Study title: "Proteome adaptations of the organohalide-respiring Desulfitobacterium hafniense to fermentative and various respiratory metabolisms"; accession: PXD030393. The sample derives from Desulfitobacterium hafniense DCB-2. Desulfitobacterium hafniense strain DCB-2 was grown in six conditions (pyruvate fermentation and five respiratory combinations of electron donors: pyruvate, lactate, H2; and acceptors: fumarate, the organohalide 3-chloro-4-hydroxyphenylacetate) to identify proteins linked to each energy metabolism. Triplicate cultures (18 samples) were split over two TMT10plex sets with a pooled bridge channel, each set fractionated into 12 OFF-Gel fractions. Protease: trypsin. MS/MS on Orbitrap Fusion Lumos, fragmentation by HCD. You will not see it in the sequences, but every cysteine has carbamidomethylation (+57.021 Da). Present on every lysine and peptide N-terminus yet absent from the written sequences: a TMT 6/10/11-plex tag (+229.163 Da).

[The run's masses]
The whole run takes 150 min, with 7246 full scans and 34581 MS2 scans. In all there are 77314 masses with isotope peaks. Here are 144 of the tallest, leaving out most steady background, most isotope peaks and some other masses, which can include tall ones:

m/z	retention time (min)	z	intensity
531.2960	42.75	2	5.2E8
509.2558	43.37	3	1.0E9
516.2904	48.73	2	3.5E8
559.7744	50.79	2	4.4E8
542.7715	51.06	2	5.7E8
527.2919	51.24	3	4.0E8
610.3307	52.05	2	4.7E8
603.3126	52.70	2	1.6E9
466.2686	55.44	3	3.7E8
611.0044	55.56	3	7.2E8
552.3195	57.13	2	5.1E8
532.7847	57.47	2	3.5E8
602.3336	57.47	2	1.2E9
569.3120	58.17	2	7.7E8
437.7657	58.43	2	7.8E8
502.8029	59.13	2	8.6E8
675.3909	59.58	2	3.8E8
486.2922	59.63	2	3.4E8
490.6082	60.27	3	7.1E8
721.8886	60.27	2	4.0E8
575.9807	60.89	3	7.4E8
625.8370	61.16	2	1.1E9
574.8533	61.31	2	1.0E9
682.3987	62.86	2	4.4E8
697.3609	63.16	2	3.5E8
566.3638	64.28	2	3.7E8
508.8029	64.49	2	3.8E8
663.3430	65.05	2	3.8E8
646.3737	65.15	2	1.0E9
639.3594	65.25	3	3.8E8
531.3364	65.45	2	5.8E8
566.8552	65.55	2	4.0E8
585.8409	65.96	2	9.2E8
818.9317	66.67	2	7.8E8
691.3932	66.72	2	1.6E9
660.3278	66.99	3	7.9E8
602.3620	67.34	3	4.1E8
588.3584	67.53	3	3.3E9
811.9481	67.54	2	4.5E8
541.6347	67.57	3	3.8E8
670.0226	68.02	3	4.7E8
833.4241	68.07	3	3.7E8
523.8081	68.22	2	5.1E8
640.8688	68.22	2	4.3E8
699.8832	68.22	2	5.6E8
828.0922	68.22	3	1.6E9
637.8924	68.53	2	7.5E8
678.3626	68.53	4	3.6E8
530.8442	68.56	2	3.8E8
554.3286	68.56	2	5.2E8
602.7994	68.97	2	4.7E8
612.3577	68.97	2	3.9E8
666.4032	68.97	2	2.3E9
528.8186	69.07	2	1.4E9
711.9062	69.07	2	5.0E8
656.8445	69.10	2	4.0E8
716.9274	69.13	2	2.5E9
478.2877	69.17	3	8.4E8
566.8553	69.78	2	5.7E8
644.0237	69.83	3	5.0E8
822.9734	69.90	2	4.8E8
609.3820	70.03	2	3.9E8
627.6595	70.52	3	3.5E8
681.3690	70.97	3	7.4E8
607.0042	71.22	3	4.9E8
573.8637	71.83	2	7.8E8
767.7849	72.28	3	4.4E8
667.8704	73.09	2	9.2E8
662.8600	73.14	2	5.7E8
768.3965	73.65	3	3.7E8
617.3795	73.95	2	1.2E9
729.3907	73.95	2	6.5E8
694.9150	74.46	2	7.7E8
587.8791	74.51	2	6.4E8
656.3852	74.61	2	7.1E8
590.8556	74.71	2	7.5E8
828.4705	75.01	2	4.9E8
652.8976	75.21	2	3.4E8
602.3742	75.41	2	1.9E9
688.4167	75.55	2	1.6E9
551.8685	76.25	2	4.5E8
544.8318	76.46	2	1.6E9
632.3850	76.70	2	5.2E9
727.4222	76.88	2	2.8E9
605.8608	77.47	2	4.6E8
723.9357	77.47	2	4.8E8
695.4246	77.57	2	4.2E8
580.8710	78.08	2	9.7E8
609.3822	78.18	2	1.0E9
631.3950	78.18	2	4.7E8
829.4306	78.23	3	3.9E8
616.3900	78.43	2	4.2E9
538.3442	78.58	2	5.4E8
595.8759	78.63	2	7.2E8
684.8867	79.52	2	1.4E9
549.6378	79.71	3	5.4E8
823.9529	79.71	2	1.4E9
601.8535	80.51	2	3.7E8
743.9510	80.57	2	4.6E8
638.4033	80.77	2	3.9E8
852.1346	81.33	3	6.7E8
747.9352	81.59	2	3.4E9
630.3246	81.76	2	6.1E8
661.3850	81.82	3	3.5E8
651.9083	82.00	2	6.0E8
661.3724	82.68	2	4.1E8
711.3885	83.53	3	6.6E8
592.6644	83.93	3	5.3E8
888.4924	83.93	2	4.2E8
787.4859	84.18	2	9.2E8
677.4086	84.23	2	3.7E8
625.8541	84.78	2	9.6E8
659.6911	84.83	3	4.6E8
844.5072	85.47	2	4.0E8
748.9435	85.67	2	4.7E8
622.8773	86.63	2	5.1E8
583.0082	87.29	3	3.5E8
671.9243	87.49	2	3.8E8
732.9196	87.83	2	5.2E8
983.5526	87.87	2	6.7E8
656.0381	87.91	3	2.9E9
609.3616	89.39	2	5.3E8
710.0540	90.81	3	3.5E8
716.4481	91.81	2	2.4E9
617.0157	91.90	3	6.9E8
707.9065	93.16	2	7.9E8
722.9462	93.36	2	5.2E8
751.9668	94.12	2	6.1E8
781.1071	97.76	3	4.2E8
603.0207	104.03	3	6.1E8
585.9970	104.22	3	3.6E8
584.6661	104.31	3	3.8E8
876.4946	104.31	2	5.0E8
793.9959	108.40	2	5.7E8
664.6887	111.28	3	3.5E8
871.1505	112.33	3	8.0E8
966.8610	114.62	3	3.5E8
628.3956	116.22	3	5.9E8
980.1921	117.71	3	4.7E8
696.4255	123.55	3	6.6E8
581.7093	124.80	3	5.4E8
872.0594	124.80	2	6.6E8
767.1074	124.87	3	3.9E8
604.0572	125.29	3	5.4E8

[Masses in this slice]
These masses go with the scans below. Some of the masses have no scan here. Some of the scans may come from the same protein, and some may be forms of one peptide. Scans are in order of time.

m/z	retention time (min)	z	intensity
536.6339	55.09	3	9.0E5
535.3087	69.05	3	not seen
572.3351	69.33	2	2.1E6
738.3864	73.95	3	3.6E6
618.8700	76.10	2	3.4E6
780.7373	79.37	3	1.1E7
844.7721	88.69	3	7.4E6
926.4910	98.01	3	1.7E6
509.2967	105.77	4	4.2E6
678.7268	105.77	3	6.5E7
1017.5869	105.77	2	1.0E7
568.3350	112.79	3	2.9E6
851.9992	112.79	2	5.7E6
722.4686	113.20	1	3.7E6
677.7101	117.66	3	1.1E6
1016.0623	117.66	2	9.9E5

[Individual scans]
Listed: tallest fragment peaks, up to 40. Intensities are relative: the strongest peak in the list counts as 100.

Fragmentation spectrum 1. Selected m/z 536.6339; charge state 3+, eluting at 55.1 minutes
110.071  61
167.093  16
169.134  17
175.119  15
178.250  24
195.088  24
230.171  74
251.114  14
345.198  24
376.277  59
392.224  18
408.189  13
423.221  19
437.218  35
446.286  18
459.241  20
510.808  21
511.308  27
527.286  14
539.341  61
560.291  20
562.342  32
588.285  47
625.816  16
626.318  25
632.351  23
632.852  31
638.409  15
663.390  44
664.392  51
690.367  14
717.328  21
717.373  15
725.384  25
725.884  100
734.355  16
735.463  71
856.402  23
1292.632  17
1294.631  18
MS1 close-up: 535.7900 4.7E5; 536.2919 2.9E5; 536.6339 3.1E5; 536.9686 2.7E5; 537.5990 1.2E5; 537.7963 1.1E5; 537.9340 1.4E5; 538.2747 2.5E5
Peak identities: intact tag (230.171), b1 (345.198), y1 (376.277), b5++ (437.218), y5++ (446.286), b2 (459.241), y6++ (510.808), y6++ 13C (511.308), y2 (539.341), a3 (560.291), b3 (588.285), y8++ (632.351), y8++ 13C (632.852), y3 (638.409), b4 (717.328), y4 (735.463), b5-NH3 (856.402)
Best match: DNEQ(+0.98)RPVYK
Estimated probability: 99%
Runners-up: none
Source protein: UspA domain protein (Dhaf_1164, B8G108)

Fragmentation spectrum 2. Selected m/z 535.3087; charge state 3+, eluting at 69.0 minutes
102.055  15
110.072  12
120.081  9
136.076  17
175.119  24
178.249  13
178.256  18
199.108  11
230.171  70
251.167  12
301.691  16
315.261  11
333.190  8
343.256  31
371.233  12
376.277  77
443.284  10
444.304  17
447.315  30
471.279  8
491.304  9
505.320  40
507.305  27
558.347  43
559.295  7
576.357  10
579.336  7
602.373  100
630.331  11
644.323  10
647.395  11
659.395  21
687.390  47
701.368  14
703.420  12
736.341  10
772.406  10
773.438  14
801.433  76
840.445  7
Peak identities: imm(E) (102.055), TP internal (199.108), intact tag (230.171), y3++ (301.691), a1 (315.261), b1 (343.256), y1 (376.277), b2 (444.304), y2 (505.320), b3 (558.347), y3 (602.373), a4 (659.395), b4 (687.390), y4 (703.420), a5 (773.438), b5 (801.433)
Best match: ITNENVTPEK as its M+1 isotope
Estimated probability: 90%
Runners-up: none
Source protein: Tautomerase (Dhaf_1640, B8FPG1)

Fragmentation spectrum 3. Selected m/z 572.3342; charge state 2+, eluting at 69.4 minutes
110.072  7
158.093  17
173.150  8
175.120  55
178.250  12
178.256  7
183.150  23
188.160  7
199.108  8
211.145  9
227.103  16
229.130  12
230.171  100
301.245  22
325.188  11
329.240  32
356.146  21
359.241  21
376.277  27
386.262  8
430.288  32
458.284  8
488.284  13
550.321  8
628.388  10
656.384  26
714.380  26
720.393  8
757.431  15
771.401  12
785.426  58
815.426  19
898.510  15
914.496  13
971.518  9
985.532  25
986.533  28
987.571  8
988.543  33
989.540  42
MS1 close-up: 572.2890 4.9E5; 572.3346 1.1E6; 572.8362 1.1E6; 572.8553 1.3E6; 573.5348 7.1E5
Peak identities: y1-NH3 (158.093), y1 (175.120), TP internal (199.108), PE internal (227.103), y2-NH3 (229.130), intact tag (230.171), a1 (301.245), b1 (329.240), PEE internal (356.146), y3 (359.241), b2 (430.288), y4 (488.284), a4 (628.388), b4 (656.384), y6 (714.380), a5 (757.431), b5 (785.426), y7 (815.426), b6 (898.510)
Best match: VTPEELAR
Estimated probability: 99%
Runners-up: none
Source protein: Radical SAM domain protein (Dhaf_2681, B8FW95)

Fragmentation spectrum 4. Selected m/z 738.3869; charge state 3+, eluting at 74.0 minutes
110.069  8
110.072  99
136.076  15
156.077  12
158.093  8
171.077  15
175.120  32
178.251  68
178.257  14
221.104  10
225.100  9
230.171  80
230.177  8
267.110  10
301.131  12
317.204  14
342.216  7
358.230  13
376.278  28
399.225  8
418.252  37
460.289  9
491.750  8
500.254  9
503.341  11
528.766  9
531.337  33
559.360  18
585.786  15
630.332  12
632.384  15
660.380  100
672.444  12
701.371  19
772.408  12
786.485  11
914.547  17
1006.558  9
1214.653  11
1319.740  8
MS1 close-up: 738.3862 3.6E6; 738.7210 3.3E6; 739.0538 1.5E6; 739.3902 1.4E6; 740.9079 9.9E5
Peak identities: imm(H) (110.072), y1-NH3 (158.093), y1 (175.120), HS internal (225.100), intact tag (230.171), EH internal (267.110), b1 (317.204), y3-NH3 (342.216), b5++ (399.225), b2 (418.252), y4 (460.289), b7++ (500.254), a3 (503.341), b8++ (528.766), b3 (531.337), y5 (559.360), b9++ (585.786), a4 (632.384), b4 (660.380), y6 (672.444), y7 (786.485), y8 (914.547), y11 (1214.653)
Best match: STIEHSDGNEQNLVTALR
Estimated probability: 99%
Runners-up: none
Source protein: GCN5-related N-acetyltransferase (Dhaf_2458, B8FU72)

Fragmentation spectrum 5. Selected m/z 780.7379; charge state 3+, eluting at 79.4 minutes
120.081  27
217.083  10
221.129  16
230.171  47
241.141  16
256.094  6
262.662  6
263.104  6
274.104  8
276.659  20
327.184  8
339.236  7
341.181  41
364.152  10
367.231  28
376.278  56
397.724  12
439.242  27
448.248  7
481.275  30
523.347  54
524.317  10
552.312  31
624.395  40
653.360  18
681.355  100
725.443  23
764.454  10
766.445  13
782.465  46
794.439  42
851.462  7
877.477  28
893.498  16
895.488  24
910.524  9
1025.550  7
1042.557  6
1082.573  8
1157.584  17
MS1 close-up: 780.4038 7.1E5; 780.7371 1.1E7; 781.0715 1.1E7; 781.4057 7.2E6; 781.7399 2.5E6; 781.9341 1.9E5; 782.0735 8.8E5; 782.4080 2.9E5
Peak identities: imm(F) (120.081), DT internal (217.083), intact tag (230.171), b2++ (241.141), DTG-H2O internal (256.094), FD internal (263.104), DTG internal (274.104), b3++ (276.659), a1 (339.236), b4++ (341.181), TFD internal (364.152), b1 (367.231), y1 (376.278), b5++ (397.724), b6-H2O++ (439.242), b6++ (448.248), b2 (481.275), y2 (523.347), a3 (524.317), b3 (552.312), y3 (624.395), a4 (653.360), b4 (681.355), y4 (725.443), y5-H2O (764.454), a5 (766.445), y5 (782.465), b5 (794.439), b6-H2O (877.477), y6-NH3 (893.498), b6 (895.488), y6 (910.524), y7 (1025.550), b7 (1042.557), y8 (1082.573), b8 (1157.584)
Best match: HNAELTFDTGDQGTTFK
Estimated probability: 99%
Runners-up: none
Source protein: histidine kinase (Dhaf_0916, B8FY92)

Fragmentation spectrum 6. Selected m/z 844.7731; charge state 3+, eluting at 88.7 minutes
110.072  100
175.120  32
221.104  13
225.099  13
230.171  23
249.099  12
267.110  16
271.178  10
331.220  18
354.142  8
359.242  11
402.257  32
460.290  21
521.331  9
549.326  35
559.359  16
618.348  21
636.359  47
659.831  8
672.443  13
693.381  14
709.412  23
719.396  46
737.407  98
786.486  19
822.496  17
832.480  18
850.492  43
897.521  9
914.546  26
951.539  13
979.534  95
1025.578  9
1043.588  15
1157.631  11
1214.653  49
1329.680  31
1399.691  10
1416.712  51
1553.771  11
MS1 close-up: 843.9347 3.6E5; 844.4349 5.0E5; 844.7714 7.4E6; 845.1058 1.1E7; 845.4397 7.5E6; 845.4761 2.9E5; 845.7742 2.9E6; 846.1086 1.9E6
Compared with scan 4, this peptide measures about 319.16 Da heavier. Recurring here: that scan's y1, y4, y5, y6, y7, y8 and y11. Shifted by that mass, divided by the ion's charge: that scan's b1 to 636.359 (b4 here), b2 to 737.407 (b5 here), b3 to 850.492 (b6 here), b4 to 979.534 (b7 here), b7++ to 659.831 (b10++ here).
Peak identities: imm(H) (110.072), y1 (175.120), HS internal (225.099), intact tag (230.171), EH-H2O internal (249.099), EH internal (267.110), y2-NH3 (271.178), b1 (331.220), EHS internal (354.142), y3 (359.242), b2 (402.257), y4 (460.290), a3 (521.331), b3 (549.326), y5 (559.359), b4-H2O (618.348), b4 (636.359), b10++ (659.831), y6 (672.443), a5 (709.412), b5-H2O (719.396), b5 (737.407), y7 (786.486), a6 (822.496), b6-H2O (832.480), b6 (850.492), y8-NH3 (897.521), y8 (914.546), a7 (951.539), b7 (979.534), y9-H2O (1025.578), y9 (1043.588), y10 (1157.631), y11 (1214.653), y12 (1329.680), y13-NH3 (1399.691), y13 (1416.712), y14 (1553.771)
Best match: TAFSTIEHSDGNEQNLVTALR
Estimated probability: 99%
Runners-up: none
Source protein: GCN5-related N-acetyltransferase (Dhaf_2458, B8FU72)

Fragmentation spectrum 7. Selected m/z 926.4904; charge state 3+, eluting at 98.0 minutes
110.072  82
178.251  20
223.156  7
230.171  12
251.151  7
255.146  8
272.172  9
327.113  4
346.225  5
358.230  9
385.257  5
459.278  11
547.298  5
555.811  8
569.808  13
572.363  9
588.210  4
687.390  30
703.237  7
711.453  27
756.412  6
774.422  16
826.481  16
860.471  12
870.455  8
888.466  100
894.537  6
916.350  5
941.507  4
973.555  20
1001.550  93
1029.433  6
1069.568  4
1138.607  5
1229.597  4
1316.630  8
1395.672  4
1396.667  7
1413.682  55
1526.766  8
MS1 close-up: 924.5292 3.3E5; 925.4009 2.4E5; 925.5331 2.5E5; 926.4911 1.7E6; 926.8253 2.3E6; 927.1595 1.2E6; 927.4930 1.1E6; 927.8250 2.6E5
Peak identities: imm(H) (110.072), LH-CO internal (223.156), intact tag (230.171), LH internal (251.151), y2-NH3 (255.146), y2 (272.172), b1 (358.230), y3 (385.257), b2 (459.278), b8++ (569.808), b3 (572.363), PSCQD internal (588.210), b4 (687.390), PSCQDD internal (703.237), y6 (711.453), b5-H2O (756.412), b5 (774.422), y7 (826.481), a6 (860.471), b6-H2O (870.455), b6 (888.466), y8 (941.507), a7 (973.555), b7 (1001.550), y9 (1069.568), b8 (1138.607), y10 (1229.597), y11 (1316.630), y12-H2O (1395.672), y12-NH3 (1396.667), y12 (1413.682), y13 (1526.766)
Best match: QTIDSNLHLIPSCQDDVNILPR
Estimated probability: 99%
Runners-up: none
Source protein: histidine kinase (Dhaf_0916, B8FY92)

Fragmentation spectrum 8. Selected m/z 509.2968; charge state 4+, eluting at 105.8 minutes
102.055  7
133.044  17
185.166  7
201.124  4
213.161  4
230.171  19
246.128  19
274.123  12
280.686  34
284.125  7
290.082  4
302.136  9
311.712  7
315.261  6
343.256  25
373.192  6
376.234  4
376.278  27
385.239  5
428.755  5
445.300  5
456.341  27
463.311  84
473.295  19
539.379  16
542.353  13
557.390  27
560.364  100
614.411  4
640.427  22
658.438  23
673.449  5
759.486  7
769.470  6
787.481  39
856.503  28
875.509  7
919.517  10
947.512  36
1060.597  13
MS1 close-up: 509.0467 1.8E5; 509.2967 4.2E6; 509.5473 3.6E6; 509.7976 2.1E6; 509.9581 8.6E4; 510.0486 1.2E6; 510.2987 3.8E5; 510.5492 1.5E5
Peak identities: imm(E) (102.055), imm(C(cam)) (133.044), LV-CO internal (185.166), LV internal (213.161), intact tag (230.171), CL-CO internal (246.128), CL internal (274.123), y3++ (280.686), VSD-H2O internal (284.125), EC internal (290.082), VSD internal (302.136), a1 (315.261), b1 (343.256), CLV internal (373.192), y1 (376.278), y2-H2O (445.300), b2 (456.341), y2 (463.311), b3-H2O (539.379), y3-H2O (542.353), b3 (557.390), y3 (560.364), b4-H2O (640.427), b4 (658.438), y4 (673.449), a5 (759.486), b5-H2O (769.470), b5 (787.481), y6 (875.509), a6 (919.517), b6 (947.512), b7 (1060.597)
Best match: LLTTECLVSDIPSK
Estimated probability: 99%
Runners-up: none
Source protein: Chaperonin GroEL (groEL, B8FNT7)

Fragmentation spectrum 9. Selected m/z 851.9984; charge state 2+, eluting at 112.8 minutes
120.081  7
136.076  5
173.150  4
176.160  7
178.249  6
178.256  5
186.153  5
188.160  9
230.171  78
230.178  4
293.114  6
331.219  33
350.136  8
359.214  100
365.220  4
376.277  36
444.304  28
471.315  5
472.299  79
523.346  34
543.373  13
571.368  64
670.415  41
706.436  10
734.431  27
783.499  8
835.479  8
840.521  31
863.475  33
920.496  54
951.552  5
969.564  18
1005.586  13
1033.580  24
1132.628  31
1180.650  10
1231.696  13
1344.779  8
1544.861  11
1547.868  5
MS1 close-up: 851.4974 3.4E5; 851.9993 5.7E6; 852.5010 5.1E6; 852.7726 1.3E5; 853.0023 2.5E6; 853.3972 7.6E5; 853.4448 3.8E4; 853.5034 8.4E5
Peak identities: imm(F) (120.081), imm(Y) (136.076), intact tag (230.171), YE internal (293.114), a1 (331.219), YEG internal (350.136), b1 (359.214), y1 (376.277), a2 (444.304), b2 (472.299), y2 (523.346), a3 (543.373), b3 (571.368), y3 (670.415), a4 (706.436), b4 (734.431), y4 (783.499), a5 (835.479), y5 (840.521), b5 (863.475), b6 (920.496), y6-H2O (951.552), y6 (969.564), a7 (1005.586), b7 (1033.580), y7 (1132.628), b8 (1180.650), y8 (1231.696), y9 (1344.779)
Best match: EIVYEGIFFK
Estimated probability: 99%
Runners-up: none
Source protein: UspA domain protein (Dhaf_1164, B8G108)

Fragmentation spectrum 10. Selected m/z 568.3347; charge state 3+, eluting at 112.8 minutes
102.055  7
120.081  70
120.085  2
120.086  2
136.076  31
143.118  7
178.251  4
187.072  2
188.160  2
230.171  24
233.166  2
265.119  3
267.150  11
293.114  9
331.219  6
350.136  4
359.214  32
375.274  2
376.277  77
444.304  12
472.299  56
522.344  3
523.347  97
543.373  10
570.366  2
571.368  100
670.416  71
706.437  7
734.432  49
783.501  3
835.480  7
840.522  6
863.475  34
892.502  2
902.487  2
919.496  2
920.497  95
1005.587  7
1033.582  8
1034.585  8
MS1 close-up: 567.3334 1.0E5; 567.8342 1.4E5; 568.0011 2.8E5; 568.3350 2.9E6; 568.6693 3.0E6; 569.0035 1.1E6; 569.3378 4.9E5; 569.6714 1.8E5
Same neutral mass as scan 9, in a different charge state and at about the same time. Shared peaks include scan 9's b5, b6, b7, y1, y2, y3, y4 and y5.
Peak identities: imm(E) (102.055), imm(F) (120.081), imm(Y) (136.076), EG internal (187.072), intact tag (230.171), YE-CO internal (265.119), YE internal (293.114), a1 (331.219), YEG internal (350.136), b1 (359.214), y1 (376.277), a2 (444.304), b2 (472.299), y2 (523.347), a3 (543.373), b3 (571.368), y3 (670.416), a4 (706.437), b4 (734.432), y4 (783.501), a5 (835.480), y5 (840.522), b5 (863.475), a6 (892.502), b6-H2O (902.487), b6 (920.497), a7 (1005.587), b7 (1033.582), b7 13C (1034.585)
Best match: EIVYEGIFFK
Estimated probability: 99%
Runners-up: none
Source protein: UspA domain protein (Dhaf_1164, B8G108)

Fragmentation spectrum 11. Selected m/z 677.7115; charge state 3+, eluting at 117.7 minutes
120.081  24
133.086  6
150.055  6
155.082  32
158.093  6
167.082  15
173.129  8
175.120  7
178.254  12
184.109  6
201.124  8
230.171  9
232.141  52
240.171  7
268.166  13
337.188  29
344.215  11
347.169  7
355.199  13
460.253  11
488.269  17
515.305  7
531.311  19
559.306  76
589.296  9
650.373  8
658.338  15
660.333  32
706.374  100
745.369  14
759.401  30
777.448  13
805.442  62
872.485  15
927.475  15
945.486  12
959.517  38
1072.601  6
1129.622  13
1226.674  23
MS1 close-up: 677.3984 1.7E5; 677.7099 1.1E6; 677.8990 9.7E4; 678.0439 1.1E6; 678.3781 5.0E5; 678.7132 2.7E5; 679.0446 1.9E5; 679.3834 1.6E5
Peak identities: imm(F) (120.081), PG internal (155.082), y1-NH3 (158.093), LS-CO internal (173.129), y1 (175.120), LS internal (201.124), intact tag (230.171), y2 (232.141), PGL internal (268.166), b1 (344.215), y3 (347.169), PGLS internal (355.199), y4 (460.253), b3 (488.269), a4 (531.311), b4 (559.306), y5 (589.296), y6 (660.333), b5 (706.374), y7 (759.401), a6 (777.448), b6 (805.442), y8 (872.485), b8 (959.517), b9 (1072.601), y11 (1129.622), y12 (1226.674)
Best match: NSGAFVPGLSLVAEIDGR
Estimated probability: 99%
Runners-up: none
Source protein: GCN5-related N-acetyltransferase (Dhaf_2458, B8FU72)

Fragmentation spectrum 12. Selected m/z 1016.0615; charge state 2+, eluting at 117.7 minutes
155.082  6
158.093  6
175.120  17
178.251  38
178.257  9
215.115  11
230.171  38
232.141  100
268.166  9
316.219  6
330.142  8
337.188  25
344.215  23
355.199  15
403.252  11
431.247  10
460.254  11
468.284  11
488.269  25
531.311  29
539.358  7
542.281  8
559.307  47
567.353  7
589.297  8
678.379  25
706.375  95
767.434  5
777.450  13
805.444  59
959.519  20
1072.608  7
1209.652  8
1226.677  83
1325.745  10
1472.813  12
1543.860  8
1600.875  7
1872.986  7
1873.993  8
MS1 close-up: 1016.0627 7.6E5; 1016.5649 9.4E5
Same neutral mass as scan 11, in a different charge state and at about the same time. Shared peaks include scan 11's b6, b8, b9, y1, y2, y4, y5 and y12.
Peak identities: PG internal (155.082), y1-NH3 (158.093), y1 (175.120), y2-NH3 (215.115), intact tag (230.171), y2 (232.141), PGL internal (268.166), a1 (316.219), y3-NH3 (330.142), b1 (344.215), PGLS internal (355.199), a2 (403.252), b2 (431.247), y4 (460.254), PGLSL internal (468.284), b3 (488.269), a4 (531.311), b4-NH3 (542.281), b4 (559.307), PGLSLV internal (567.353), y5 (589.297), a5 (678.379), b5 (706.375), a6 (777.450), b6 (805.444), b8 (959.519), b9 (1072.608), y12-NH3 (1209.652), y12 (1226.677), y13 (1325.745), y14 (1472.813), y15 (1543.860), y16 (1600.875)
Best match: NSGAFVPGLSLVAEIDGR
Estimated probability: 99%
Runners-up: none
Source protein: GCN5-related N-acetyltransferase (Dhaf_2458, B8FU72)

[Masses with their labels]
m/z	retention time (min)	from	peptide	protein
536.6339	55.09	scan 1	DNEQ(+0.98)RPVYK	UspA domain protein (B8G108)
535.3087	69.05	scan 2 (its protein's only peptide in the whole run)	ITNENVTPEK as its M+1 isotope	Tautomerase (B8FPG1) (rests on one peptide)
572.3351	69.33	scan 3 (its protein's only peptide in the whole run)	VTPEELAR	Radical SAM domain protein (B8FW95) (rests on one peptide)
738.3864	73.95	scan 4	STIEHSDGNEQNLVTALR	GCN5-related N-acetyltransferase (B8FU72)
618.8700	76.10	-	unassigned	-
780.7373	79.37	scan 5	HNAELTFDTGDQGTTFK	histidine kinase (B8FY92)
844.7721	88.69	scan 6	TAFSTIEHSDGNEQNLVTALR	GCN5-related N-acetyltransferase (B8FU72)
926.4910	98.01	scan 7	QTIDSNLHLIPSCQDDVNILPR	histidine kinase (B8FY92)
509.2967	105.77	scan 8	LLTTECLVSDIPSK	groEL
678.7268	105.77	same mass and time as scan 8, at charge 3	LLTTECLVSDIPSK	groEL
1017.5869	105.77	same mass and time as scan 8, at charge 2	LLTTECLVSDIPSK	groEL
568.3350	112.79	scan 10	EIVYEGIFFK	UspA domain protein (B8G108)
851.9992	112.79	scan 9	EIVYEGIFFK	UspA domain protein (B8G108)
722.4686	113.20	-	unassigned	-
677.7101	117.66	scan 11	NSGAFVPGLSLVAEIDGR	GCN5-related N-acetyltransferase (B8FU72)
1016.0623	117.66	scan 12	NSGAFVPGLSLVAEIDGR	GCN5-related N-acetyltransferase (B8FU72)

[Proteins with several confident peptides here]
- Scans 1, 9 and 10: 2 peptides of UspA domain protein (Dhaf_1164, B8G108). These scans cover residues 80-88 and 173-182 of its 227 residues.
- Scans 4, 6, 11 and 12: 3 peptides of GCN5-related N-acetyltransferase (Dhaf_2458, B8FU72). These scans cover residues 20-58 of its 169 residues.
- Scans 5 and 7: 2 peptides of histidine kinase (Dhaf_0916, B8FY92). These scans cover residues 58-79 and 565-581 of its 599 residues.